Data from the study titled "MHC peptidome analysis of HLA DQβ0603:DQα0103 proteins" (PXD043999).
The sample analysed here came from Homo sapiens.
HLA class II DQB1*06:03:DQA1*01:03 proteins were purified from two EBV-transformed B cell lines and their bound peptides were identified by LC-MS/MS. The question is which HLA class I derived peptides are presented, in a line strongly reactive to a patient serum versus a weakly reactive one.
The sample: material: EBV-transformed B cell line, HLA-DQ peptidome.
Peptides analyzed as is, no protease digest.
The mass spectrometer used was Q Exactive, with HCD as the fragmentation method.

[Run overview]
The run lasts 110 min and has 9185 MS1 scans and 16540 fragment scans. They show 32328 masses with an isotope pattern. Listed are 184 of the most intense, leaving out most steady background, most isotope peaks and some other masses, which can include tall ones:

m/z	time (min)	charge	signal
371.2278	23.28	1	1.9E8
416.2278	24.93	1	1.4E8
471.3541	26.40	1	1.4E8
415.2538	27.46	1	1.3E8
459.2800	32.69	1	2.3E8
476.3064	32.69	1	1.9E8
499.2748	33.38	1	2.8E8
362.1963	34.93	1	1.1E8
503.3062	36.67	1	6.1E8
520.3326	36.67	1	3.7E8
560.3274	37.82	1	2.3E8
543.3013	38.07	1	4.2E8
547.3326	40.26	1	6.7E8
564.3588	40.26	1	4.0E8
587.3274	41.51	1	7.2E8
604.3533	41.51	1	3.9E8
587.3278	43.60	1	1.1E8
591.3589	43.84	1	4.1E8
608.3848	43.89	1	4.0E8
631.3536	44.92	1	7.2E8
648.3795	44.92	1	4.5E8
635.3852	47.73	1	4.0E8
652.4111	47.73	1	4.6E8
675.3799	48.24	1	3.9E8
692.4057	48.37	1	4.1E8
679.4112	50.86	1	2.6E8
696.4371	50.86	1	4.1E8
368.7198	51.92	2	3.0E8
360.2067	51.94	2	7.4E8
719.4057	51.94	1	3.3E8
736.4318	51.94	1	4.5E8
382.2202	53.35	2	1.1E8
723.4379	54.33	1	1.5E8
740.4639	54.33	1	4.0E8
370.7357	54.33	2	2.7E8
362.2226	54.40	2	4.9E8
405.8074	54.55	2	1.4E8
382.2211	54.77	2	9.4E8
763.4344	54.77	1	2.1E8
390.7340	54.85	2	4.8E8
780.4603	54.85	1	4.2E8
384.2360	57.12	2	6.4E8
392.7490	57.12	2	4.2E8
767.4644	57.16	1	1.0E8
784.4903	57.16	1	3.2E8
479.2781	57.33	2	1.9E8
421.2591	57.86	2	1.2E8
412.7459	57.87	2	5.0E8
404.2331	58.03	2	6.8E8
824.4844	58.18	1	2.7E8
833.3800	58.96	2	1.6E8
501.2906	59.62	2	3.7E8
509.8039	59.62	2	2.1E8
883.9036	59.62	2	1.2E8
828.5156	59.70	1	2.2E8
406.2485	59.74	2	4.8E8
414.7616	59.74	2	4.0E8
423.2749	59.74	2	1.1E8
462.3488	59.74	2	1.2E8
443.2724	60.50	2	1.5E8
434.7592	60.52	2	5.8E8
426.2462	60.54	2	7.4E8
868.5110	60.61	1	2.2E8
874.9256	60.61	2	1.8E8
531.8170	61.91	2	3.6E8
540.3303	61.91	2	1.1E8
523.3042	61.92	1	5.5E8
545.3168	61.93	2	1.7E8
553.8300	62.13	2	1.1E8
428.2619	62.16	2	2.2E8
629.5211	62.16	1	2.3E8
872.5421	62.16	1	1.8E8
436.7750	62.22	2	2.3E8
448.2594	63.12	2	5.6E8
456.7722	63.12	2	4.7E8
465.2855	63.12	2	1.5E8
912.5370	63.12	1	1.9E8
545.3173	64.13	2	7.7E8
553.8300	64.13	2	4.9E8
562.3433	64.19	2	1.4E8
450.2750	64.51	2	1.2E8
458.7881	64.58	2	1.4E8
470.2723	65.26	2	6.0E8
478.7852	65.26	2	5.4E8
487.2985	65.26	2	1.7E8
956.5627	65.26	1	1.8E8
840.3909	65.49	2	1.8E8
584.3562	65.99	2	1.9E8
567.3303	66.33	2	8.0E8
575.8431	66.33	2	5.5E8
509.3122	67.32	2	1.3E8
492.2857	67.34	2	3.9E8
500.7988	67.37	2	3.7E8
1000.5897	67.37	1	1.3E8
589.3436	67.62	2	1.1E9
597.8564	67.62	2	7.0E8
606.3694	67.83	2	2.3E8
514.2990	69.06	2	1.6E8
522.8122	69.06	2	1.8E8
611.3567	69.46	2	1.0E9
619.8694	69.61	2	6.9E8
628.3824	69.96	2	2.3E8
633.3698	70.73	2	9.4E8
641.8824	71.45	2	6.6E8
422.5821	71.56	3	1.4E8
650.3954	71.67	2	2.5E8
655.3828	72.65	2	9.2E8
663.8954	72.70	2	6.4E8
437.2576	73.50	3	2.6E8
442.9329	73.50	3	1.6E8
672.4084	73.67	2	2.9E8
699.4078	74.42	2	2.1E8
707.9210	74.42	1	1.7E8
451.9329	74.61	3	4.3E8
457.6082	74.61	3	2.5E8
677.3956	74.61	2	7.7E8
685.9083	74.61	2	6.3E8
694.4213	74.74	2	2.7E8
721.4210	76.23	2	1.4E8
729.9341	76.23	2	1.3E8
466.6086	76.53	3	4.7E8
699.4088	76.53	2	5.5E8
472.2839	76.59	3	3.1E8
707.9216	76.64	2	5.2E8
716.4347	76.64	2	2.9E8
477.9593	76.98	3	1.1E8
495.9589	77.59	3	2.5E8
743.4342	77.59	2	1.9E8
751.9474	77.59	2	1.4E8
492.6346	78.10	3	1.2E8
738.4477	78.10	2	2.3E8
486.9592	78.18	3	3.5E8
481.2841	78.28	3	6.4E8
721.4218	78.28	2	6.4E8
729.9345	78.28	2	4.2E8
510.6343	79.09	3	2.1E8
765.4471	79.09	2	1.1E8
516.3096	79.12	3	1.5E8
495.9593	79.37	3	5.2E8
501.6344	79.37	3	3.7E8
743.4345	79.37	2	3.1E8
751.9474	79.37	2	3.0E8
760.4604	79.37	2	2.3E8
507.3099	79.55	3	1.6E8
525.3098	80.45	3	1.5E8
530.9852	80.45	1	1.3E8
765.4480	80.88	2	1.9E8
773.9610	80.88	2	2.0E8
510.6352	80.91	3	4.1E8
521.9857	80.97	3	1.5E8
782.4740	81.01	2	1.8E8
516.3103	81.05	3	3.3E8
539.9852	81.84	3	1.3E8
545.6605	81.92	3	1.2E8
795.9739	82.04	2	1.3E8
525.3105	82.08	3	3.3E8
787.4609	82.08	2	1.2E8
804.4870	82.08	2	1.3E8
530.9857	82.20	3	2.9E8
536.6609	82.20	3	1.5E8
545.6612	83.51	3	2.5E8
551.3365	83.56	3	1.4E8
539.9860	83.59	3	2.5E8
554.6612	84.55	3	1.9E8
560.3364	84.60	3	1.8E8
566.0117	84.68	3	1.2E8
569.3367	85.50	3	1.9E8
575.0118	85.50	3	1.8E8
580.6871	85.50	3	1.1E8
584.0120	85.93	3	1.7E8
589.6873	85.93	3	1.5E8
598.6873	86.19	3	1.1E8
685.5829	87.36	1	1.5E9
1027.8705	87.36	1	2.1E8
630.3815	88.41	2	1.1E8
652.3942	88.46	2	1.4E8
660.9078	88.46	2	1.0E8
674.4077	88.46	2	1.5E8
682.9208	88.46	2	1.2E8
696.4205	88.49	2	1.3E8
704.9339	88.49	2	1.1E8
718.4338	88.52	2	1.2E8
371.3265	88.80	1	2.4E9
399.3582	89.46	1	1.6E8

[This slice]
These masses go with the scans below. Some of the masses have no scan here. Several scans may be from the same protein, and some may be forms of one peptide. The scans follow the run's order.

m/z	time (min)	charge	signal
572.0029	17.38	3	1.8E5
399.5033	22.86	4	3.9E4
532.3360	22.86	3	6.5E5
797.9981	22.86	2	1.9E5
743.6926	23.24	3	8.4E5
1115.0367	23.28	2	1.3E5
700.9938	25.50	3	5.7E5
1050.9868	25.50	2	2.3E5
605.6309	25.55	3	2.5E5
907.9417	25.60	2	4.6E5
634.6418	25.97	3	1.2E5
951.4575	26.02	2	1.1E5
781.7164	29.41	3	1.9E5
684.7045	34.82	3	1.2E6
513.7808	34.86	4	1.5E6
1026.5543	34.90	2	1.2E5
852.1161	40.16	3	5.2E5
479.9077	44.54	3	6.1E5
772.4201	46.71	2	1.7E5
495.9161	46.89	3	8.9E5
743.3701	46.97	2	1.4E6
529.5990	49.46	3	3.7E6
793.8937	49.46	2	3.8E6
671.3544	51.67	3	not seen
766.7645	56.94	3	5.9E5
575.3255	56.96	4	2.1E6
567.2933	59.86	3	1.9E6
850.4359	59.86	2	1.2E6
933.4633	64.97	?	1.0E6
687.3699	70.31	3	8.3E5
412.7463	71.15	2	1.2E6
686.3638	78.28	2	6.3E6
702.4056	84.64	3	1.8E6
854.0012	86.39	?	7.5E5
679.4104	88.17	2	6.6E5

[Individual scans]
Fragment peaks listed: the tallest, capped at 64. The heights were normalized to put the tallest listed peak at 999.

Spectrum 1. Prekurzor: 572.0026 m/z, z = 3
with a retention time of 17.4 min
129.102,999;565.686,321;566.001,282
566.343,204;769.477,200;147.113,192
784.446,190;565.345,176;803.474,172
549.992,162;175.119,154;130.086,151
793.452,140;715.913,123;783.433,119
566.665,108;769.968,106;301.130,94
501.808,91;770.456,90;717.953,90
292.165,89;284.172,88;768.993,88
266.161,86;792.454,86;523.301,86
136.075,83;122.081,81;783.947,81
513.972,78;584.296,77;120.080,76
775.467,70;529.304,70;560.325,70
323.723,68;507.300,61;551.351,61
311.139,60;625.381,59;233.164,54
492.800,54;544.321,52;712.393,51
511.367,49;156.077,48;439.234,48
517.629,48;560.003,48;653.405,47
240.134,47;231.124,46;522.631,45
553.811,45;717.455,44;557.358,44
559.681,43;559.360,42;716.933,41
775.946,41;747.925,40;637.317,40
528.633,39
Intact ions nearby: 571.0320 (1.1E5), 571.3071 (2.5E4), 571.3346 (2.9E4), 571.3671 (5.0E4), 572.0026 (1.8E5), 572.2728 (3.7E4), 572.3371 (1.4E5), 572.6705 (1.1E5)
Fragment matches: 147.113 is y1 +K, 284.172 is y2 +H, 584.296 is y4 +HY, 712.393 is y5 +K, 783.433 is y6 +A, 511.367 is b4, 803.474 is b6 +YE, 501.808 is b8++ +KA, 715.913 is b11++ +KHY, 784.446 is b12++ +H, 129.102 is y1-H2O, 130.086 is y1-NH3, 266.161 is y2-H2O, 770.456 is y12-H2O++, 492.800 is b8-H2O++, 625.381 is b10-H2O++, 775.946 is b12-NH3++, 566.001 is precursor-H2O+++, 136.075 is Y immonium
Peptide: RKLIYEKAKHYHK (prob. 0.99)
Source protein: Large ribosomal subunit protein uL30 (RPL7, P18124)

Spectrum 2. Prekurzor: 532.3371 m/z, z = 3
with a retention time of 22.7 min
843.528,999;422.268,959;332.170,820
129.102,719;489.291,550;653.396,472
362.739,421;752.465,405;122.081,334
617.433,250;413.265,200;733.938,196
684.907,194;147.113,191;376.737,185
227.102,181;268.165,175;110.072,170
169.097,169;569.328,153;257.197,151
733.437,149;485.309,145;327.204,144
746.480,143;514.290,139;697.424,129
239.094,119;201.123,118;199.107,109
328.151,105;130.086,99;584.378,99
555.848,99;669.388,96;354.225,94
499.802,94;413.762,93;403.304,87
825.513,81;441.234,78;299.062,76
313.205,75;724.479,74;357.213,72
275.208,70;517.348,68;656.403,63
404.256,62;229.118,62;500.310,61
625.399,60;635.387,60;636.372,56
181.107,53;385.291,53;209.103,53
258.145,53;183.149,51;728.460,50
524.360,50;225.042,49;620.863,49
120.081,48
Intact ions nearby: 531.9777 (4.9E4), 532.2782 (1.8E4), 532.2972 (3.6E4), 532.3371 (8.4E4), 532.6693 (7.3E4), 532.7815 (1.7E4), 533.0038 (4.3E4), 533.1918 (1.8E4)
Fragment matches: 147.113 is y1 +K, 275.208 is y2 +K, 403.304 is y3 +K, 617.433 is y5 +TL, 746.480 is y6 +E, 843.528 is y7 +P, 422.268 is y7++, 555.848 is y10++ +PAV, 257.197 is b2 +KK, 129.102 is b2++, 485.309 is b4 +EV, 653.396 is b6 +PA, 327.204 is b6++, 752.465 is b7 +V, 376.737 is b7++, 130.086 is y1-NH3, 385.291 is y3-H2O, 728.460 is y6-H2O, 825.513 is y7-H2O, 413.265 is y7-H2O++, 635.387 is b6-H2O, 636.372 is b6-NH3, 625.399 is a6, 169.097 is internal-PA, 199.107 is internal-PE-CO, 201.123 is internal-EV-CO, 227.102 is internal-PE, 229.118 is internal-EV, 258.145 is internal-KE, 268.165 is internal-VPA, 328.151 is internal-PET, 357.213 is internal-KEV, 441.234 is internal-PETL, 569.328 is internal-PETLK, 697.424 is internal-PETLKK
Peptide: KKEVPAVPETLKKK (prob. 0.99)
Source protein: Large ribosomal subunit protein uL30 (RPL7, P18124)

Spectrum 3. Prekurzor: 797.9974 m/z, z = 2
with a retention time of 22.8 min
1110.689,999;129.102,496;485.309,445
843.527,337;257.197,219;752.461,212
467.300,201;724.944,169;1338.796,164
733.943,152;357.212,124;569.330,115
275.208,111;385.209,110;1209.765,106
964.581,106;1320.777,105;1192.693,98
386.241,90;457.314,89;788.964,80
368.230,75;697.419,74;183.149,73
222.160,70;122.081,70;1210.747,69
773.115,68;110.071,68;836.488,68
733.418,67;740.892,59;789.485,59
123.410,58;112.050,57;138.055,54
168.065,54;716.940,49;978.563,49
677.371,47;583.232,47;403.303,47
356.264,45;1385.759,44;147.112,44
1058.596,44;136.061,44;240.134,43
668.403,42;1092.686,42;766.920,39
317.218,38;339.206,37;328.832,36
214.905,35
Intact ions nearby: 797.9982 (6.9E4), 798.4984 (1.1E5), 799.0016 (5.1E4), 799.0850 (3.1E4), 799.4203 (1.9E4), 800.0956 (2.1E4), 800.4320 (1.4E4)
The same neutral mass as scan 2, at another charge and at about the same time. Recurring here: scan 2's b2, b4, b7, y1, y2, y3 and y7.
Fragment matches: 147.112 is y1 +K, 275.208 is y2 +K, 403.303 is y3 +K, 843.527 is y7, 1110.689 is y10 +PAV, 1209.765 is y11 +V, 1338.796 is y12 +E, 733.943 is y13++ +K, 257.197 is b2 +KK, 386.241 is b3 +E, 485.309 is b4 +V, 752.461 is b7 +PAV, 978.563 is b9 +PE, 1192.693 is b11 +TL, 1320.777 is b12 +K, 724.944 is b13++ +K, 129.102 is y1-H2O, 1092.686 is y10-H2O, 368.230 is b3-H2O, 467.300 is b4-H2O, 457.314 is a4, 789.485 is precursor-NH3++, 357.212 is internal-KEV, 569.330 is internal-PETLK
Peptide: KKEVPAVPETLKKK (prob. 0.99)
Source protein: Large ribosomal subunit protein uL30 (RPL7, P18124)

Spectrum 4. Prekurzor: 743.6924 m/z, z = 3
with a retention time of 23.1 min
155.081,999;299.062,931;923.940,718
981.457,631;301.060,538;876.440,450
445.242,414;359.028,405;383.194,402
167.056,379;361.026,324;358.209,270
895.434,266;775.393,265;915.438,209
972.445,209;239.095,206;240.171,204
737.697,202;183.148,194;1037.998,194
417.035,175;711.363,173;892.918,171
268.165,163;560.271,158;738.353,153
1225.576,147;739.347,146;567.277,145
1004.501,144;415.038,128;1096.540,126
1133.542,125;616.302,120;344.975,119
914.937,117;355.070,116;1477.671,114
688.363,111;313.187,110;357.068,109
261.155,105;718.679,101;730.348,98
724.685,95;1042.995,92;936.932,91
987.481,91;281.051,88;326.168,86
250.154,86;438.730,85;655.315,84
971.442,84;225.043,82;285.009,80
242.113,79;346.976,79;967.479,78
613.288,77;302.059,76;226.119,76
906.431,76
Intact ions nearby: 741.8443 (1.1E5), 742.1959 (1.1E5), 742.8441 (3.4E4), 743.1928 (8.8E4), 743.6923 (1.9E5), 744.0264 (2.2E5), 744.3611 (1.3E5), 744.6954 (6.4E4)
Fragment matches: 261.155 is y2 +NK, 358.209 is y3 +P, 445.242 is y4 +S, 560.271 is y5 +D, 688.363 is y6 +K, 775.393 is y7 +S, 876.440 is y8 +T, 438.730 is y8++, 1004.501 is y9 +Q, 1133.542 is y10 +E, 567.277 is y10++, 1477.671 is y14, 739.347 is y14++, 895.434 is y17++ +PSK, 923.940 is y18++ +G, 981.457 is y19++ +D, 1037.998 is y20++ +I, 724.685 is y21+++ +P, 155.081 is b2 +GP, 268.165 is b3 +I, 383.194 is b4 +D, 967.479 is b11, 1096.540 is b12 +E, 1225.576 is b13 +E, 613.288 is b13++, 892.918 is b18++, 987.481 is y9-NH3, 730.348 is y14-H2O++, 914.937 is y18-H2O++, 915.438 is y18-NH3++, 972.445 is y19-H2O++, 250.154 is b3-H2O, 240.171 is a3, 737.697 is precursor-H2O+++, 242.113 is internal-GPS, 313.187 is internal-PSK
Peptide: GPIDGPSKSGAEEQTSKDSPNK (prob. 0.99)
Source protein: Trans-Golgi network integral membrane protein 2 (TGOLN2, O43493)

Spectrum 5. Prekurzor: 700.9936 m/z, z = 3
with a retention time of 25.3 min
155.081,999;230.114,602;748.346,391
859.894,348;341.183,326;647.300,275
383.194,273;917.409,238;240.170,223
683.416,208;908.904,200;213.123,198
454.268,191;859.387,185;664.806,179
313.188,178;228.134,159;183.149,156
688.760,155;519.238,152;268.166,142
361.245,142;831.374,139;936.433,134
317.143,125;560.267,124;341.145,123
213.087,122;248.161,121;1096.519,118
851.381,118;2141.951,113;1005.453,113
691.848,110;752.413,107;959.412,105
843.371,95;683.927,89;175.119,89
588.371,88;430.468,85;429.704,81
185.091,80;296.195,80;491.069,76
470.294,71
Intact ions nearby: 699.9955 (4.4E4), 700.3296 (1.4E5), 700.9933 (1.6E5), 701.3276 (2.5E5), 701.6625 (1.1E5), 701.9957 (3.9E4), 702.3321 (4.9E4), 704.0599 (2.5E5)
Against scan 4, this peptide measures about 128.10 Da lighter. Shared peaks include that scan's b2, b3, b4 and b12. Shifted by that mass: that scan's y3 to 230.114 (y2 here), y4 to 317.143 (y3 here), y6 to 560.267 (y5 here), y7 to 647.300 (y6 here), y8 to 748.346 (y7 here).
Fragment matches: 230.114 is y2 +PN, 317.143 is y3 +S, 560.267 is y5 +KD, 647.300 is y6 +S, 748.346 is y7 +T, 1005.453 is y9 +EQ, 831.374 is y16++, 859.894 is y17++ +G, 917.409 is y18++ +D, 155.081 is b2 +GP, 268.166 is b3 +I, 383.194 is b4 +D, 1096.519 is b12, 936.433 is b19++, 213.087 is y2-NH3, 859.387 is y8-NH3, 429.704 is y8-H2O++, 851.381 is y17-NH3++, 908.904 is y18-NH3++, 240.170 is a3, 185.091 is internal-PS, 313.188 is internal-PSK
Peptide: GPIDGPSKSGAEEQTSKDSPN (prob. 0.99)
Source protein: Trans-Golgi network integral membrane protein 2 (TGOLN2, O43493)

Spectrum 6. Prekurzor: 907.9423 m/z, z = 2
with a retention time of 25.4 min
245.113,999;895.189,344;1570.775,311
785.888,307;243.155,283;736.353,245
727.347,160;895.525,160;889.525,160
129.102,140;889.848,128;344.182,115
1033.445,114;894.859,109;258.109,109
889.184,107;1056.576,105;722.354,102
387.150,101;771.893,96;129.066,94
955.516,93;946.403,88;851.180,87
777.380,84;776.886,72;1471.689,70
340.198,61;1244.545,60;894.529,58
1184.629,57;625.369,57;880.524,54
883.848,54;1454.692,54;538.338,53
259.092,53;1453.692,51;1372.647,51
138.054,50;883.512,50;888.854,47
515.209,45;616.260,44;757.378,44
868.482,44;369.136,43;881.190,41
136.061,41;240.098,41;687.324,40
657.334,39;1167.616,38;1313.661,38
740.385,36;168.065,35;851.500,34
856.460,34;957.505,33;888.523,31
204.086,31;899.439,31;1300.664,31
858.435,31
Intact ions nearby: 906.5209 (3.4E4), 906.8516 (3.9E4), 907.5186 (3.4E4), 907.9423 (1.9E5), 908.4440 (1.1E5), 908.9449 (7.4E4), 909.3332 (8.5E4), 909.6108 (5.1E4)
Fragment matches: 245.113 is y2 +PE, 344.182 is y3 +V, 1300.664 is y12, 129.066 is b2 +GA, 258.109 is b3 +E, 387.150 is b4 +E, 515.209 is b5 +Q, 616.260 is b6 +T, 946.403 is b9 +SKD, 1033.445 is b10 +S, 1244.545 is b12 +PN, 1372.647 is b13 +K, 1471.689 is b14 +V, 736.353 is b14++, 1570.775 is b15 +V, 785.888 is b15++, 240.098 is b3-H2O, 369.136 is b4-H2O, 1453.692 is b14-H2O, 1454.692 is b14-NH3, 727.347 is b14-H2O++, 776.886 is b15-H2O++, 777.380 is b15-NH3++, 899.439 is precursor-NH3++, 259.092 is internal-EE, 340.198 is internal-PNK, 538.338 is internal-PNKVV
Peptide: GAEEQTSKDSPNKVVPE (prob. 0.99)
Source protein: Trans-Golgi network integral membrane protein 2 (TGOLN2, O43493)

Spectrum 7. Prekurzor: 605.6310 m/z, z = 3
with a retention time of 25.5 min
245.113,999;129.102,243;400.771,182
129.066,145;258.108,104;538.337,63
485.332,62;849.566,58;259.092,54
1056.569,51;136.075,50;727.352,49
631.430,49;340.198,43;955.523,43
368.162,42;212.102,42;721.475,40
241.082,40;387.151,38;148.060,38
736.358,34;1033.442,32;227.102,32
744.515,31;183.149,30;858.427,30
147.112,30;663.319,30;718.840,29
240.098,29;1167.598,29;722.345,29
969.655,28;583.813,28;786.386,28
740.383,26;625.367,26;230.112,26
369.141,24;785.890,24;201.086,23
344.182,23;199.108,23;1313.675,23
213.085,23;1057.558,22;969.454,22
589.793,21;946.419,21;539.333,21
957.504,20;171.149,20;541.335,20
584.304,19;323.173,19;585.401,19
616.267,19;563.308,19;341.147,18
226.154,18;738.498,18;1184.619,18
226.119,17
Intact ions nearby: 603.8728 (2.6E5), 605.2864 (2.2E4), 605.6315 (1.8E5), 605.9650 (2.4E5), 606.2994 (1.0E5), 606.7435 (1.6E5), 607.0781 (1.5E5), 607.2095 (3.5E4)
Same neutral mass as scan 6, in a different charge state and at about the same time. Recurring here: that scan's b3, b4, b9, b10, b14++, b15++, y2 and y3.
Fragment matches: 148.060 is y1 +E, 245.113 is y2 +P, 344.182 is y3 +V, 129.066 is b2 +GA, 258.108 is b3 +E, 387.151 is b4 +E, 946.419 is b9, 1033.442 is b10 +S, 736.358 is b14++, 785.890 is b15++ +V, 227.102 is y2-H2O, 240.098 is b3-H2O, 369.141 is b4-H2O, 727.352 is b14-H2O++, 230.112 is a3, 201.086 is internal-AE, 212.102 is internal-PN, 241.082 is internal-EE-H2O, 259.092 is internal-EE, 340.198 is internal-PNK, 538.337 is internal-PNKVV, 786.386 is b15++ 13C
Peptide: GAEEQTSKDSPNKVVPE (prob. 0.99)
Source protein: Trans-Golgi network integral membrane protein 2 (TGOLN2, O43493)

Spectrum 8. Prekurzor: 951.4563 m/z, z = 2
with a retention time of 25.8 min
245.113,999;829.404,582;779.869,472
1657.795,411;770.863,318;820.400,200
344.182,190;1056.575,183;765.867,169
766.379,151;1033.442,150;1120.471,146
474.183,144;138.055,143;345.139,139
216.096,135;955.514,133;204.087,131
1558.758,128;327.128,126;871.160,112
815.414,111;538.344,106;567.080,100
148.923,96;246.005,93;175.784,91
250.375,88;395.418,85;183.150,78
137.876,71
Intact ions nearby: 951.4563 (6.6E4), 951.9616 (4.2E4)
Compared with scan 7, the neutral mass is about 87.03 Da heavier. Shared peaks include that scan's y2 and y3. Shifted by that mass: scan 7's b2 to 216.096 (b3 here), b3 to 345.139 (b4 here), b4 to 474.183 (b5 here), b9 to 1033.442 (b10 here), b10 to 1120.471 (b11 here).
Fragment matches: 245.113 is y2 +PE, 344.182 is y3 +V, 216.096 is b3 +SGA, 345.139 is b4 +E, 474.183 is b5 +E, 1033.442 is b10, 1120.471 is b11 +S, 779.869 is b15++, 1657.795 is b16 +V, 829.404 is b16++, 327.128 is b4-H2O, 770.863 is b15-H2O++, 820.400 is b16-H2O++
Peptide: SGAEEQTSKDSPNKVVPE (prob. 0.90)
Source protein: Trans-Golgi network integral membrane protein 2 (TGOLN2, O43493)

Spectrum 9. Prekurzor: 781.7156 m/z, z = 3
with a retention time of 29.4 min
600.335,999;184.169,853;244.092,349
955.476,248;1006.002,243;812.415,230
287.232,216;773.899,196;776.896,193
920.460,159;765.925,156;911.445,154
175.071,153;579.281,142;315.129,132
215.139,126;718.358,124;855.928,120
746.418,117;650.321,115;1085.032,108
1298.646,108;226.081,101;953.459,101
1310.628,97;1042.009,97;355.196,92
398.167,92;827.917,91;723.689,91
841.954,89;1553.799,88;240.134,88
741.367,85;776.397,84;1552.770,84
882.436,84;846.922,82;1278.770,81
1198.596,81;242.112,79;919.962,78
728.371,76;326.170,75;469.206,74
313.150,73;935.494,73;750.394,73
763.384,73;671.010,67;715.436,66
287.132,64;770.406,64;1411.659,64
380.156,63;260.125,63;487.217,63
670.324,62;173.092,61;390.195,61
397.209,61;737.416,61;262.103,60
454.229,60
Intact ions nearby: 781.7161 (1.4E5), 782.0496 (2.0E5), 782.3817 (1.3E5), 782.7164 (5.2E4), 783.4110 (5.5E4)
Fragment matches: 390.195 is y3 +QDK, 600.335 is y5 +PL, 812.415 is y7 +PD, 1198.596 is y10 +KEE, 728.371 is y12++ +EK, 1552.770 is y13 +P, 776.896 is y13++, 855.928 is y15++ +GT, 919.962 is y16++ +Q, 955.476 is y17++ +A, 1006.002 is y18++ +T, 1085.032 is y20++ +SA, 723.689 is y20+++, 175.071 is b2 +SS, 262.103 is b3 +S, 846.922 is y15-H2O++, 911.445 is y16-NH3++, 244.092 is b3-H2O, 315.129 is b4-H2O, 487.217 is b6-H2O, 173.092 is internal-AT, 242.112 is internal-SAT-H2O, 260.125 is internal-SAT, 287.132 is internal-QGT, 326.170 is internal-DPL, 355.196 is internal-PEK, 454.229 is internal-DPLQ, 920.460 is y16++ 13C
Peptide: SSSATAQGTPEKKEEPDPLQDK (prob. 0.99)
Source protein: Protein FAM210A (FAM210A, Q96ND0)

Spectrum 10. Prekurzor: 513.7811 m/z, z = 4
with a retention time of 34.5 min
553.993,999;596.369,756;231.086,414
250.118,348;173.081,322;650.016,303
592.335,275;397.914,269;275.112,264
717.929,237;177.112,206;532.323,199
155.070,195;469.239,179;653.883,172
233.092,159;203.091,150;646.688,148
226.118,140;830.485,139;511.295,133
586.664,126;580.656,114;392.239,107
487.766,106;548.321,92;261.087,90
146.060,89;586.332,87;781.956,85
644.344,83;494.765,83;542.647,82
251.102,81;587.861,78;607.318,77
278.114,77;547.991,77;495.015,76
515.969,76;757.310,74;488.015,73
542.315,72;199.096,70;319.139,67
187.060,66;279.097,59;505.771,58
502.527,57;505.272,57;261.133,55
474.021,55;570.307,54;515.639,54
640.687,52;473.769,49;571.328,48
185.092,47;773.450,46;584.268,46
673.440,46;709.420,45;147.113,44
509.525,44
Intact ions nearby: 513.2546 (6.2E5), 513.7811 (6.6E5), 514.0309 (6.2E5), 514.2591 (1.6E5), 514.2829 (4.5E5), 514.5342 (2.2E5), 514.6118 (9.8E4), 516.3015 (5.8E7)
Fragment matches: 147.113 is y1 +K, 673.440 is y6, 532.323 is y9++ +RFS, 596.369 is y10++ +K, 397.914 is y10+++, 653.883 is y11++ +D, 717.929 is y12++ +K, 781.956 is y13++ +Q, 830.485 is y14++ +P, 553.993 is y14+++, 592.335 is y15+++ +D, 646.688 is y16+++ +Y, 278.114 is b2 +NY, 587.861 is y10-NH3++, 709.420 is y12-NH3++, 773.450 is y13-NH3++, 261.087 is b2-NH3, 250.118 is a2, 509.525 is precursor-NH3++++, 226.118 is internal-PQ, 251.102 is internal-YD-CO, 279.097 is internal-YD, 469.239 is internal-DPQK
Peptide: NYDPQKDKRFSGTVRLK (prob. 0.99)
Source protein: Large ribosomal subunit protein uL1 (RPL10A, P62906)

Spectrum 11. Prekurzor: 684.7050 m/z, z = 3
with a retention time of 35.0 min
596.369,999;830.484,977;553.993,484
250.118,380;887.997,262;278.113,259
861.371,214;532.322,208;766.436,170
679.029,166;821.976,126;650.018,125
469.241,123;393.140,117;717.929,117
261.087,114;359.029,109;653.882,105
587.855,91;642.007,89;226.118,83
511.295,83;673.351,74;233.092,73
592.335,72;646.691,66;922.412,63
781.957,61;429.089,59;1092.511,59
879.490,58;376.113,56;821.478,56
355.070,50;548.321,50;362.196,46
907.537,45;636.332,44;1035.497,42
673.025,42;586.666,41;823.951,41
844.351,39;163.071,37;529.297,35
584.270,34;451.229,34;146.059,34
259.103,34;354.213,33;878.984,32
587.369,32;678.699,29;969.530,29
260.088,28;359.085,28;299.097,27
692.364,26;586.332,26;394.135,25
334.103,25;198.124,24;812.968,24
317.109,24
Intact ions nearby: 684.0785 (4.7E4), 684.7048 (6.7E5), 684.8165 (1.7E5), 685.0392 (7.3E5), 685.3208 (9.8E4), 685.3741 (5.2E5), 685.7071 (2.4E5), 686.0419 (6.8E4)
The same neutral mass as scan 10, at another charge and at about the same time. The peaks in common include scan 10's y10++, y11++, y12++, y13++, y14++, y14+++, y15+++ and y16+++.
Fragment matches: 907.537 is y8, 532.322 is y9++ +R, 596.369 is y10++ +K, 653.882 is y11++ +D, 717.929 is y12++ +K, 781.957 is y13++ +Q, 830.484 is y14++ +P, 553.993 is y14+++, 887.997 is y15++ +D, 592.335 is y15+++, 969.530 is y16++ +Y, 646.691 is y16+++, 278.113 is b2 +NY, 393.140 is b3 +D, 861.371 is b7, 587.369 is y10-H2O++, 587.855 is y10-NH3++, 821.478 is y14-H2O++, 821.976 is y14-NH3++, 879.490 is y15-NH3++, 261.087 is b2-NH3, 376.113 is b3-NH3, 844.351 is b7-NH3, 250.118 is a2, 678.699 is precursor-H2O+++, 679.029 is precursor-NH3+++, 198.124 is internal-PQ-CO, 226.118 is internal-PQ, 354.213 is internal-PQK, 469.241 is internal-DPQK
Peptide: NYDPQKDKRFSGTVRLK (prob. 0.99)
Source protein: Large ribosomal subunit protein uL1 (RPL10A, P62906)

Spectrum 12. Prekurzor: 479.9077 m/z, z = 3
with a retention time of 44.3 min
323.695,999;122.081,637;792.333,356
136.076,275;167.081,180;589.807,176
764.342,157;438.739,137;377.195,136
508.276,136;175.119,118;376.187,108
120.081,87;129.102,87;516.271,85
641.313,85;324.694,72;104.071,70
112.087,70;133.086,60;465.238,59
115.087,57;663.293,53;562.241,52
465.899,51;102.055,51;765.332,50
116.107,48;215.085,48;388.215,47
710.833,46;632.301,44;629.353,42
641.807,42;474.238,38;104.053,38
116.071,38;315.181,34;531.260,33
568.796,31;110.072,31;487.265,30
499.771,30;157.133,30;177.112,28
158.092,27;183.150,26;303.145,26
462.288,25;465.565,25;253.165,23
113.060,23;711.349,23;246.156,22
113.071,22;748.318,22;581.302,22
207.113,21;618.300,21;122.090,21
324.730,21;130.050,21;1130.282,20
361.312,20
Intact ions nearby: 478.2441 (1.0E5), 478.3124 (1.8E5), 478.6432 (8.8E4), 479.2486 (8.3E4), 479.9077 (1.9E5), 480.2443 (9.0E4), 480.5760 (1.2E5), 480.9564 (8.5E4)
Fragment matches: 175.119 is y1 +R, 246.156 is y2 +A, 377.195 is y3 +M, 323.695 is y5++ +IR, 388.215 is y6++ +E, 438.739 is y7++ +T, 562.241 is b4, 663.293 is b5 +T, 792.333 is b6 +E, 531.260 is b8++ +IR, 632.301 is b10++ +MA, 158.092 is y1-NH3, 516.271 is y4-NH3, 629.353 is y5-NH3, 315.181 is y5-NH3++, 508.276 is y8-NH3++, 589.807 is y9-NH3++, 215.085 is a2, 764.342 is a6, 474.238 is precursor-NH3+++, 102.055 is E immonium, 104.053 is M immonium, 112.087 is R-NH3 immonium, 136.076 is Y immonium
Peptide: (pyro)-QMYRTEIRMAR (prob. 0.90)
Source protein: Large ribosomal subunit protein uL30 (RPL7, P18124)

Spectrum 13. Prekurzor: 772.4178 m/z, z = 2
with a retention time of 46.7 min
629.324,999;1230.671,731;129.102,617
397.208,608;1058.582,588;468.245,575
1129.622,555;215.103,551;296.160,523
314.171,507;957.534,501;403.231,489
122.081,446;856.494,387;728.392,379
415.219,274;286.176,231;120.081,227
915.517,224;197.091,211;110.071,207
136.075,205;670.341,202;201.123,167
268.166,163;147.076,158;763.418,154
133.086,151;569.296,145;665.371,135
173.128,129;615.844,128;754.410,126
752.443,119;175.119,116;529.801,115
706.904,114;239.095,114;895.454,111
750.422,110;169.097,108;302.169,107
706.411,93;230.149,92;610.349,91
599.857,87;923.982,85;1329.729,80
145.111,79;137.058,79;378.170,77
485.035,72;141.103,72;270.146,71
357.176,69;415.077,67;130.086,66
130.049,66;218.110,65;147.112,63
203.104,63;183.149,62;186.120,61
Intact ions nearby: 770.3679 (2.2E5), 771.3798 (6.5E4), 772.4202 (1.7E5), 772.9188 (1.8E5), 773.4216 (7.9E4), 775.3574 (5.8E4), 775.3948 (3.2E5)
Fragment matches: 403.231 is y3 +IRD, 629.324 is y5 +PE, 728.392 is y6 +V, 856.494 is y7 +K, 957.534 is y8 +T, 1058.582 is y9 +T, 529.801 is y9++, 1129.622 is y10 +A, 1230.671 is y11 +T, 615.844 is y11++, 1329.729 is y12 +V, 665.371 is y12++, 215.103 is b2 +(ac)-AT, 314.171 is b3 +V, 415.219 is b4 +T, 915.517 is b9, 706.904 is y13-H2O++, 197.091 is b2-H2O, 296.160 is b3-H2O, 397.208 is b4-H2O, 468.245 is b5-H2O, 569.296 is b6-H2O, 670.341 is b7-H2O, 286.176 is a3, 763.418 is precursor-H2O++, 173.128 is internal-TV-CO, 201.123 is internal-TV, 203.104 is internal-TT, 230.149 is internal-TK, 302.169 is internal-TVT
Peptide: (ac)-ATVTATTKVPEIRD (prob. 0.99)
Source protein: RuvB-like 2 (RUVBL2, Q9Y230)

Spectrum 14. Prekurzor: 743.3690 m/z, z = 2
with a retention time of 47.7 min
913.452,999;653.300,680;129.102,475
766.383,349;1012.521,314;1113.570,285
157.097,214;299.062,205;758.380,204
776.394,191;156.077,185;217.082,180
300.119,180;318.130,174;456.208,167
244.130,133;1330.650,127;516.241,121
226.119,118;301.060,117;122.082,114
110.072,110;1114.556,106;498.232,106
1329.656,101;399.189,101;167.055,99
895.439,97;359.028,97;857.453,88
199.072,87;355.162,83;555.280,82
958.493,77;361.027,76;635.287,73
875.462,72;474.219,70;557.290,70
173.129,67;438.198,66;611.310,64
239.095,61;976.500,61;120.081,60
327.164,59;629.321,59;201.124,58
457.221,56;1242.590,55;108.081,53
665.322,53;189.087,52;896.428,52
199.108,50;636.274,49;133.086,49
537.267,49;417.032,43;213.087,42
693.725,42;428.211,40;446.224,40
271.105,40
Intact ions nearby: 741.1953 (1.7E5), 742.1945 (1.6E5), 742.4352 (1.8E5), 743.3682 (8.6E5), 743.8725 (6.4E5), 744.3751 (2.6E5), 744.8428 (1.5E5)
Fragment matches: 156.077 is y1 +H, 271.105 is y2 +D, 653.300 is y5 +PRE, 766.383 is y6 +L, 913.452 is y7 +F, 1012.521 is y8 +V, 1113.570 is y9 +T, 557.290 is y9++, 665.322 is y11++ +SE, 157.097 is b2 +GV, 244.130 is b3 +S, 474.219 is b5 +ET, 635.287 is y5-H2O, 636.274 is y5-NH3, 895.439 is y7-H2O, 896.428 is y7-NH3, 226.119 is b3-H2O, 355.162 is b4-H2O, 456.208 is b5-H2O, 555.280 is b6-H2O, 129.102 is a2, 446.224 is a5, 173.129 is internal-TV-CO, 189.087 is internal-SE-CO, 199.072 is internal-SE-H2O, 201.124 is internal-TV, 217.082 is internal-SE, 300.119 is internal-SET-H2O, 318.130 is internal-SET, 498.232 is internal-PRED, 110.072 is H immonium, 120.081 is F immonium
Peptide: GVSETVFLPREDH (prob. 0.99)
Source protein: HLA class II histocompatibility antigen, DR alpha chain (HLA-DRA, P01903)

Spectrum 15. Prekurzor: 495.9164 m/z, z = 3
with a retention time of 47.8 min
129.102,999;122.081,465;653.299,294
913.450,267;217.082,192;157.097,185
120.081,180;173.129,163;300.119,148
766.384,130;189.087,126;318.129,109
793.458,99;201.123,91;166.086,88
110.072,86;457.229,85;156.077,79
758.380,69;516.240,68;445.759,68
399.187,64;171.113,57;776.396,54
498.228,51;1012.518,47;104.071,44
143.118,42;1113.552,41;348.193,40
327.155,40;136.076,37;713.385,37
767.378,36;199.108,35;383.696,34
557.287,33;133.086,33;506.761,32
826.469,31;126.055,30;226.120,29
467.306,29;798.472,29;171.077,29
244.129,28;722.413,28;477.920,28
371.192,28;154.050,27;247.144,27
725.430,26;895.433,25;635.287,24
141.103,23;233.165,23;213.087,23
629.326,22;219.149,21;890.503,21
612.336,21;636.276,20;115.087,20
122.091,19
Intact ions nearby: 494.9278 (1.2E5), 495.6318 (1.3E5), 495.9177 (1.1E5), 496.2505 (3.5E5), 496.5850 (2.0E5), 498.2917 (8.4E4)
Same neutral mass as scan 14, at another charge and at about the same time. Shared peaks include that scan's b2, b3, y1, y5, y6, y7, y8 and y9++.
Fragment matches: 156.077 is y1 +H, 653.299 is y5, 327.155 is y5++, 766.384 is y6 +L, 383.696 is y6++, 913.450 is y7 +F, 457.229 is y7++, 1012.518 is y8 +V, 506.761 is y8++, 557.287 is y9++ +T, 157.097 is b2 +GV, 244.129 is b3 +S, 635.287 is y5-H2O, 636.276 is y5-NH3, 895.433 is y7-H2O, 226.120 is b3-H2O, 129.102 is a2, 173.129 is internal-TV-CO, 189.087 is internal-SE-CO, 201.123 is internal-TV, 217.082 is internal-SE, 219.149 is internal-VF-CO, 247.144 is internal-VF, 300.119 is internal-SET-H2O, 318.129 is internal-SET, 348.193 is internal-TVF, 498.228 is internal-PRED, 110.072 is H immonium, 120.081 is F immonium
Peptide: GVSETVFLPREDH (prob. 0.99)
Source protein: HLA class II histocompatibility antigen, DR alpha chain (HLA-DRA, P01903)

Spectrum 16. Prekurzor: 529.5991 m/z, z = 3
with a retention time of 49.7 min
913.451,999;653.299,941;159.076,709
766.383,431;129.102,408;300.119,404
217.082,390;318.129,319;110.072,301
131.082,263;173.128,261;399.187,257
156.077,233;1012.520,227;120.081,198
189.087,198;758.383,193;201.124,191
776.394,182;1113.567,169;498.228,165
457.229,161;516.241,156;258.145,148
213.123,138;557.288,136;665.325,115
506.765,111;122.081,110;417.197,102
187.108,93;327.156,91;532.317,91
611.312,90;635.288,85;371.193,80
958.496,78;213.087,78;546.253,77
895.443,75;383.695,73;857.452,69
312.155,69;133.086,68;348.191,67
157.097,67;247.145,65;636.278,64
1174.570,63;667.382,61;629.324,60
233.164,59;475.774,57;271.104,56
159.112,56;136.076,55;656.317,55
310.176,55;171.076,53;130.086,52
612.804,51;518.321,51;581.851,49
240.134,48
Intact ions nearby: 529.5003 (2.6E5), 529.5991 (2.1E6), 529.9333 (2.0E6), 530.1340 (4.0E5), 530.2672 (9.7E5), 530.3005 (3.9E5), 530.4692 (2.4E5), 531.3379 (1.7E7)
Against scan 15, the neutral mass is about 101.05 Da heavier. The peaks in common include that scan's y5++, y6, y6++, y7, y7++, y8, y8++ and y9++. Shifted by that mass: scan 15's b2 to 258.145 (b3 here).
Fragment matches: 156.077 is y1 +H, 271.104 is y2 +D, 653.299 is y5 +PRE, 327.156 is y5++, 766.383 is y6 +L, 383.695 is y6++, 913.451 is y7 +F, 457.229 is y7++, 1012.520 is y8 +V, 506.765 is y8++, 1113.567 is y9 +T, 557.288 is y9++, 665.325 is y11++ +SE, 159.076 is b2 +TG, 258.145 is b3 +V, 635.288 is y5-H2O, 636.278 is y5-NH3, 895.443 is y7-H2O, 612.804 is y10-H2O++, 240.134 is b3-H2O, 131.082 is a2, 129.102 is internal-GV-CO, 157.097 is internal-GV, 159.112 is internal-VS-CO, 173.128 is internal-TV-CO, 187.108 is internal-VS, 189.087 is internal-SE-CO, 201.124 is internal-TV, 217.082 is internal-SE, 247.145 is internal-VF, 300.119 is internal-SET-H2O, 318.129 is internal-SET, 348.191 is internal-TVF, 417.197 is internal-VSET, 498.228 is internal-PRED, 110.072 is H immonium, 120.081 is F immonium
Peptide: TGVSETVFLPREDH (prob. 0.99)
Source protein: HLA class II histocompatibility antigen, DR alpha chain (HLA-DRA, P01903)

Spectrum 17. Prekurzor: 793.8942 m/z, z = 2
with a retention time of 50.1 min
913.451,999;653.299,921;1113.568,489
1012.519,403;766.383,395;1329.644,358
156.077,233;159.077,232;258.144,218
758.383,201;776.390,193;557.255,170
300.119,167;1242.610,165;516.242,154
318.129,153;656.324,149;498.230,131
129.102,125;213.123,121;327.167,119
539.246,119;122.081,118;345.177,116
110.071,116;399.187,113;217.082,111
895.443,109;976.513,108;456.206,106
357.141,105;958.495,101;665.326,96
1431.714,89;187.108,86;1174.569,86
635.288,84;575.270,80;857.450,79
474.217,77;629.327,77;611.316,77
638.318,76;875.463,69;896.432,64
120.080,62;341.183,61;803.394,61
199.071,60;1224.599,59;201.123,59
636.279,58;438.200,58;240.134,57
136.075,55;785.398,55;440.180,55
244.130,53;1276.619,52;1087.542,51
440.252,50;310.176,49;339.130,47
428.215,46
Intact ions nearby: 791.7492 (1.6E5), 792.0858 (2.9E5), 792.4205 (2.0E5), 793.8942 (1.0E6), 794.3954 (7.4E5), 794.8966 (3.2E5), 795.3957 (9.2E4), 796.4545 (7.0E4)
Same neutral mass as scan 16, at another charge and at about the same time. Shared peaks include that scan's b3, y1, y5, y6, y7, y8, y9 and y11++.
Fragment matches: 156.077 is y1 +H, 653.299 is y5, 766.383 is y6 +L, 913.451 is y7 +F, 1012.519 is y8 +V, 1113.568 is y9 +T, 1242.610 is y10 +E, 1329.644 is y11 +S, 665.326 is y11++, 159.077 is b2 +TG, 258.144 is b3 +V, 345.177 is b4 +S, 474.217 is b5 +E, 575.270 is b6 +T, 1431.714 is b13, 635.288 is y5-H2O, 636.279 is y5-NH3, 895.443 is y7-H2O, 896.432 is y7-NH3, 1224.599 is y10-H2O, 240.134 is b3-H2O, 327.167 is b4-H2O, 456.206 is b5-H2O, 557.255 is b6-H2O, 656.324 is b7-H2O, 803.394 is b8-H2O, 187.108 is internal-VS, 199.071 is internal-SE-H2O, 201.123 is internal-TV, 217.082 is internal-SE, 244.130 is internal-GVS, 300.119 is internal-SET-H2O, 318.129 is internal-SET, 498.230 is internal-PRED, 110.071 is H immonium, 120.080 is F immonium
Peptide: TGVSETVFLPREDH (prob. 0.99)
Source protein: HLA class II histocompatibility antigen, DR alpha chain (HLA-DRA, P01903)

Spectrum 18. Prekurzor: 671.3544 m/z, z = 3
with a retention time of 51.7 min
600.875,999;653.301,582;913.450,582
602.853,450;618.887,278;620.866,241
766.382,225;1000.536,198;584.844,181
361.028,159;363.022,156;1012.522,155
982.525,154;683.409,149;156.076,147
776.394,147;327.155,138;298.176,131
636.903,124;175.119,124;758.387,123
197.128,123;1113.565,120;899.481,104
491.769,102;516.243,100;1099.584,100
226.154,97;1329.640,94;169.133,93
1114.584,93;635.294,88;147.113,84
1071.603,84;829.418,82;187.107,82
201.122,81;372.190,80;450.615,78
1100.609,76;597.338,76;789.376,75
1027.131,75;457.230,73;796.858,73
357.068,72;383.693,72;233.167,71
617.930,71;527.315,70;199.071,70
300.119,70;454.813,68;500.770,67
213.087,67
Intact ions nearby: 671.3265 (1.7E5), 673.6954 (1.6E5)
Against scan 16, the neutral mass is about 425.27 Da heavier. The peaks in common include that scan's y5, y5++, y6, y6++, y7, y7++, y8 and y9. Shifted by that mass: that scan's b3 to 683.409 (b7 here).
Fragment matches: 156.076 is y1 +H, 653.301 is y5, 327.155 is y5++, 766.382 is y6 +L, 383.693 is y6++, 913.450 is y7 +F, 457.230 is y7++, 1012.522 is y8 +V, 1113.565 is y9 +T, 1329.640 is y11 +SE, 226.154 is b2 +KP, 527.315 is b5 +VTT, 683.409 is b7 +GV, 899.481 is b9 +SE, 1000.536 is b10 +T, 500.770 is b10++, 1099.584 is b11 +V, 635.294 is y5-H2O, 982.525 is b10-H2O, 491.769 is b10-H2O++, 1071.603 is a11, 169.133 is internal-PV-CO, 187.107 is internal-VS, 197.128 is internal-PV, 201.122 is internal-VT, 298.176 is internal-PVT
Peptide: KPVTTGVSETVFLPREDH (prob. 0.99)
Source protein: HLA class II histocompatibility antigen, DR alpha chain (HLA-DRA, P01903)

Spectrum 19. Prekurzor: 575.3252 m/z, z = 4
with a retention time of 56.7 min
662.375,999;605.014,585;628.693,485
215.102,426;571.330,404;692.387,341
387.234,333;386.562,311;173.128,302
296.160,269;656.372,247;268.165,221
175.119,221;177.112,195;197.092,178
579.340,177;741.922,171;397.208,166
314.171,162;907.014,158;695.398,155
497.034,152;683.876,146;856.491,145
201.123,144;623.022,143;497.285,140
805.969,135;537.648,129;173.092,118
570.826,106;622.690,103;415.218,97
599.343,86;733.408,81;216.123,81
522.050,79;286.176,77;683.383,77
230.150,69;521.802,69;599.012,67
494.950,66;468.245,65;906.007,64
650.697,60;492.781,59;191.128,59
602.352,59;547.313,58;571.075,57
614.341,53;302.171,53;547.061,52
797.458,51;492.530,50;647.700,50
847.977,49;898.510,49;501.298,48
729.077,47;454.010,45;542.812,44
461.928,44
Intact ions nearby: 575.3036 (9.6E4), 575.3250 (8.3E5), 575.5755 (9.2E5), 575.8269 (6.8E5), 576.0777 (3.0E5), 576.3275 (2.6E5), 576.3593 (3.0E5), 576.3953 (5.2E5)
Relative to scan 13, the neutral mass is about 754.45 Da heavier. The peaks in common include scan 13's b2, b3 and b4. Shifted by that mass, divided by the ion's charge: that scan's y9++ to 907.014 (y15++ here).
Fragment matches: 175.119 is y1 +R, 387.234 is y6++, 579.340 is y9++ +IRD, 386.562 is y9+++, 692.387 is y11++ +PE, 461.928 is y11+++, 741.922 is y12++ +V, 494.950 is y12+++, 805.969 is y13++ +K, 537.648 is y13+++, 856.491 is y14++ +T, 571.330 is y14+++, 907.014 is y15++ +T, 605.014 is y15+++, 628.693 is y16+++ +A, 662.375 is y17+++ +T, 497.034 is y17++++, 695.398 is y18+++ +V, 521.802 is y18++++, 729.077 is y19+++ +T, 547.061 is y19++++, 215.102 is b2 +(ac)-AT, 314.171 is b3 +V, 415.218 is b4 +T, 683.383 is y11-H2O++, 683.876 is y11-NH3++, 733.408 is y12-NH3++, 797.458 is y13-NH3++, 847.977 is y14-NH3++, 898.510 is y15-NH3++, 197.092 is b2-H2O, 296.160 is b3-H2O, 397.208 is b4-H2O, 468.245 is b5-H2O, 286.176 is a3, 570.826 is precursor-H2O++++, 173.092 is internal-TA, 173.128 is internal-TV-CO, 201.123 is internal-TV, 230.150 is internal-TK, 302.171 is internal-TVT, 497.285 is y17++++ 13C, 522.050 is y18++++ 13C, 547.313 is y19++++ 13C, 571.075 is precursor-H2O++++ 13C
Peptide: (ac)-ATVTATTKVPEIRDVTRIER (prob. 0.99)
Source protein: RuvB-like 2 (RUVBL2, Q9Y230)

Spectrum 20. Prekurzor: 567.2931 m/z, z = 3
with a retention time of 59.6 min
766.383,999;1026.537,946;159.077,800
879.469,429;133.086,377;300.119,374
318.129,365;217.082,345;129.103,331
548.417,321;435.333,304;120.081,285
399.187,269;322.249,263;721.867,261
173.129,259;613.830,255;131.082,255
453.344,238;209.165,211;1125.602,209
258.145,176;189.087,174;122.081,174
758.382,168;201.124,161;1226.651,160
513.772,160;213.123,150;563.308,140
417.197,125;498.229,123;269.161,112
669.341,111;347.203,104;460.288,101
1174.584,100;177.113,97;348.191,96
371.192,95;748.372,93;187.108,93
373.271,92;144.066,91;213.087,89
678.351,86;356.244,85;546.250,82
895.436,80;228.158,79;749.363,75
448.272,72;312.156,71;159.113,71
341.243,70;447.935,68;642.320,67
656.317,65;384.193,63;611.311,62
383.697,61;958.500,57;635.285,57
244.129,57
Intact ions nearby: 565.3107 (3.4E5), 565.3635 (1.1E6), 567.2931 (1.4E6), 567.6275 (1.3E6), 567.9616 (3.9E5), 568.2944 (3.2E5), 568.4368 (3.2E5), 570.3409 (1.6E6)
Compared with scan 16, this peptide measures about 113.08 Da heavier. Recurring here: scan 16's b2 and b3. Moved by the same mass, divided by the ion's charge: that scan's y1 to 269.161 (y2 here), y5 to 766.383 (y6 here), y5++ to 383.697 (y6++ here), y6 to 879.469 (y7 here), y7 to 1026.537 (y8 here).
Fragment matches: 269.161 is y2 +HL, 766.383 is y6, 383.697 is y6++, 879.469 is y7 +L, 1026.537 is y8 +F, 513.772 is y8++, 1125.602 is y9 +V, 563.308 is y9++, 1226.651 is y10 +T, 613.830 is y10++, 678.351 is y11++ +E, 721.867 is y12++ +S, 159.077 is b2 +TG, 258.145 is b3 +V, 748.372 is y6-H2O, 749.363 is y6-NH3, 131.082 is a2, 159.113 is internal-VS-CO, 173.129 is internal-TV-CO, 187.108 is internal-VS, 189.087 is internal-SE-CO, 201.124 is internal-TV, 217.082 is internal-SE, 244.129 is internal-GVS, 300.119 is internal-SET-H2O, 318.129 is internal-SET, 348.191 is internal-TVF, 417.197 is internal-VSET, 498.229 is internal-PRED, 635.285 is internal-PREDH, 120.081 is F immonium
Peptide: TGVSETVFLPREDHL (prob. 0.99)
Source protein: HLA class II histocompatibility antigen, DR alpha chain (HLA-DRA, P01903)

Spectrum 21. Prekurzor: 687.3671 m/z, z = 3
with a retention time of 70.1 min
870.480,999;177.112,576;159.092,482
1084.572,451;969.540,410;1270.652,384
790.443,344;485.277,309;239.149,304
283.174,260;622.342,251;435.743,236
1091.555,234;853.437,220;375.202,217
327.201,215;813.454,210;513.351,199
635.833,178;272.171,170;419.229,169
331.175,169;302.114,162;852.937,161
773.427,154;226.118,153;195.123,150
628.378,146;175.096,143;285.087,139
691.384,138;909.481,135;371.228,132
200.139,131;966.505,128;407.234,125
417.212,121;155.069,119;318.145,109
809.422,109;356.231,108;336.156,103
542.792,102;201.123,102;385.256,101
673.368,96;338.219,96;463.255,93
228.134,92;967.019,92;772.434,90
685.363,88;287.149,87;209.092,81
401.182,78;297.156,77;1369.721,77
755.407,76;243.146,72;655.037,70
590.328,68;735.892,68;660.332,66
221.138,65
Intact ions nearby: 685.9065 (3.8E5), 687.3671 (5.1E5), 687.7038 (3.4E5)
Fragment matches: 272.171 is y2 +RP, 385.256 is y3 +I, 513.351 is y4 +K, 628.378 is y5 +D, 813.454 is y7 +GQ, 407.234 is y7++, 870.480 is y8 +G, 435.743 is y8++, 969.540 is y9 +V, 485.277 is y9++, 1084.572 is y10 +D, 542.792 is y10++, 1270.652 is y11 +W, 635.833 is y11++, 1369.721 is y12 +V, 685.363 is y12++, 735.892 is y13++ +T, 809.422 is y14++ +F, 852.937 is y15++ +S, 909.481 is y16++ +I, 966.505 is y17++ +N, 243.146 is b2 +KN, 356.231 is b3 +I, 590.328 is b5 +SF, 691.384 is b6 +T, 790.443 is b7 +V, 1091.555 is b9 +WD, 226.118 is b2-NH3, 338.219 is b3-H2O, 673.368 is b6-H2O, 772.434 is b7-H2O, 773.427 is b7-NH3, 200.139 is internal-NI-CO, 201.123 is internal-IS, 228.134 is internal-NI, 302.114 is internal-WD, 318.145 is internal-SFT-H2O, 336.156 is internal-SFT, 401.182 is internal-VWD, 159.092 is W immonium, 853.437 is y15++ 13C
Peptide: KNISFTVWDVGGQDKIRP (prob. 0.99)
Source protein: ADP-ribosylation factor 1 (ARF1, P84077) (or a close relative)

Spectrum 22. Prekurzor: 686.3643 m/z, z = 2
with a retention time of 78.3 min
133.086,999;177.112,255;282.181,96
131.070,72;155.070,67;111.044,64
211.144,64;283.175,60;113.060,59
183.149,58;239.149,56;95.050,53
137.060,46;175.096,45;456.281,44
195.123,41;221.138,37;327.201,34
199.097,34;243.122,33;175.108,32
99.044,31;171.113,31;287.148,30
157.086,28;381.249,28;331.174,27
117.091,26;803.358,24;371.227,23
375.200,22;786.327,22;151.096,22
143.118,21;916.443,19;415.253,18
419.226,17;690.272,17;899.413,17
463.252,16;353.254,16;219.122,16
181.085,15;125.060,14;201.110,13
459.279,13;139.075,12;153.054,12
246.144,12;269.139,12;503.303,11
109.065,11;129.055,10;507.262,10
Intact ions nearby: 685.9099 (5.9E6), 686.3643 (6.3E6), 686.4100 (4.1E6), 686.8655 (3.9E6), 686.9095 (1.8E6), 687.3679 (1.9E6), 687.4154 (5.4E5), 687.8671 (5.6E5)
Fragment matches: 175.108 is y2 +VG, 246.144 is y3 +A, 456.281 is y5 +PI, 690.272 is b6, 803.358 is b7 +L, 916.443 is b8 +I, 786.327 is b7-NH3, 899.413 is b8-NH3
Peptide: LDENSMLIPIAVG (prob. 0.90)
Source protein: Lysosome-associated membrane glycoprotein 1 (LAMP1, P11279)

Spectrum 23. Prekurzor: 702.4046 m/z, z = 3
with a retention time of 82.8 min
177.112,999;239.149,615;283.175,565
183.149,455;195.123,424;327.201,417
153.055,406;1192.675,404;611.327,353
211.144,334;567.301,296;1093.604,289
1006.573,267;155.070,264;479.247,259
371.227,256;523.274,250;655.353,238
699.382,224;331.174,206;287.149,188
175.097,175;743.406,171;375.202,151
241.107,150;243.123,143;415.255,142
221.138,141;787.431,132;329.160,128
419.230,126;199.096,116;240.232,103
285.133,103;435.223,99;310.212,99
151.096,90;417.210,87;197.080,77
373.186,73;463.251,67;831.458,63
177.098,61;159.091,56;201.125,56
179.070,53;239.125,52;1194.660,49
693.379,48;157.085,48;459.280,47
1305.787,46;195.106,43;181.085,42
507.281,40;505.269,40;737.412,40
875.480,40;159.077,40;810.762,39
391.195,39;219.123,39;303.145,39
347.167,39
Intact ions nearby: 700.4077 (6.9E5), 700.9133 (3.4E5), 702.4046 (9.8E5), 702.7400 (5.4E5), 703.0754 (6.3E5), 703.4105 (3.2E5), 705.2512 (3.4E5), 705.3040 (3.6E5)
Fragment matches: nothing assigned
Peptide: not identified

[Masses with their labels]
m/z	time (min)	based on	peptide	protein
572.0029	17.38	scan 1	RKLIYEKAKHYHK	RPL7
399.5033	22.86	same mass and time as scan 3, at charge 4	KKEVPAVPETLKKK	RPL7
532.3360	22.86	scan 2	KKEVPAVPETLKKK	RPL7
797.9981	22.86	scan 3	KKEVPAVPETLKKK	RPL7
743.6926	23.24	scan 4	GPIDGPSKSGAEEQTSKDSPNK	TGOLN2
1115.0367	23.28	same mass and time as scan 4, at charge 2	GPIDGPSKSGAEEQTSKDSPNK	TGOLN2
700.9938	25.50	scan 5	GPIDGPSKSGAEEQTSKDSPN	TGOLN2
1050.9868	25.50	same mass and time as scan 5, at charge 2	GPIDGPSKSGAEEQTSKDSPN	TGOLN2
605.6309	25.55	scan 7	GAEEQTSKDSPNKVVPE	TGOLN2
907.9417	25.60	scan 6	GAEEQTSKDSPNKVVPE	TGOLN2
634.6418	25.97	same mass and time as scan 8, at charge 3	SGAEEQTSKDSPNKVVPE	TGOLN2
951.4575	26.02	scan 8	SGAEEQTSKDSPNKVVPE	TGOLN2
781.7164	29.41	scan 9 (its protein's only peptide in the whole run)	SSSATAQGTPEKKEEPDPLQDK	FAM210A (rests on one peptide)
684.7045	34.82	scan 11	NYDPQKDKRFSGTVRLK	RPL10A
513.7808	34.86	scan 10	NYDPQKDKRFSGTVRLK	RPL10A
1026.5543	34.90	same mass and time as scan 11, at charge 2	NYDPQKDKRFSGTVRLK	RPL10A
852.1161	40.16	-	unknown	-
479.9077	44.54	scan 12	(pyro)-QMYRTEIRMAR	RPL7
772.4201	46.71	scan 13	(ac)-ATVTATTKVPEIRD	RUVBL2
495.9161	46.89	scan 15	GVSETVFLPREDH	HLA-DRA
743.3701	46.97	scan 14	GVSETVFLPREDH	HLA-DRA
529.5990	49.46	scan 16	TGVSETVFLPREDH	HLA-DRA
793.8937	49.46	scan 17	TGVSETVFLPREDH	HLA-DRA
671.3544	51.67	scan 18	KPVTTGVSETVFLPREDH	HLA-DRA
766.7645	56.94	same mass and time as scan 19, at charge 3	(ac)-ATVTATTKVPEIRDVTRIER	RUVBL2
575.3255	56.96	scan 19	(ac)-ATVTATTKVPEIRDVTRIER	RUVBL2
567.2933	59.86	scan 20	TGVSETVFLPREDHL	HLA-DRA
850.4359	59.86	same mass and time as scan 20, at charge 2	TGVSETVFLPREDHL	HLA-DRA
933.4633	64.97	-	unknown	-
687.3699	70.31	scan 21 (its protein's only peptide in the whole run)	KNISFTVWDVGGQDKIRP	ARF1 (or a close relative) (rests on one peptide)
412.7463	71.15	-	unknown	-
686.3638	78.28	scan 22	LDENSMLIPIAVG	LAMP1
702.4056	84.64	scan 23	unknown	-
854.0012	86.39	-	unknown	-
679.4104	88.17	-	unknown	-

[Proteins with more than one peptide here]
- Scans 1, 2, 3 and 12: 3 peptides of Large ribosomal subunit protein uL30 (RPL7, P18124). These scans cover residues 8-21, 47-59 and 63-73 of its 248 residues.
- Scans 4, 5, 6, 7 and 8: 4 peptides of Trans-Golgi network integral membrane protein 2 (TGOLN2, O43493). These scans cover residues 230-255 of its 437 residues.
- Scans 13 and 19: 2 peptides of RuvB-like 2 (RUVBL2, Q9Y230). These scans cover residues 2-21 of its 463 residues.
- Scans 14, 15, 16, 17, 18 and 20: 4 peptides of HLA class II histocompatibility antigen, DR alpha chain (HLA-DRA, P01903). These scans cover residues 151-169 of its 254 residues.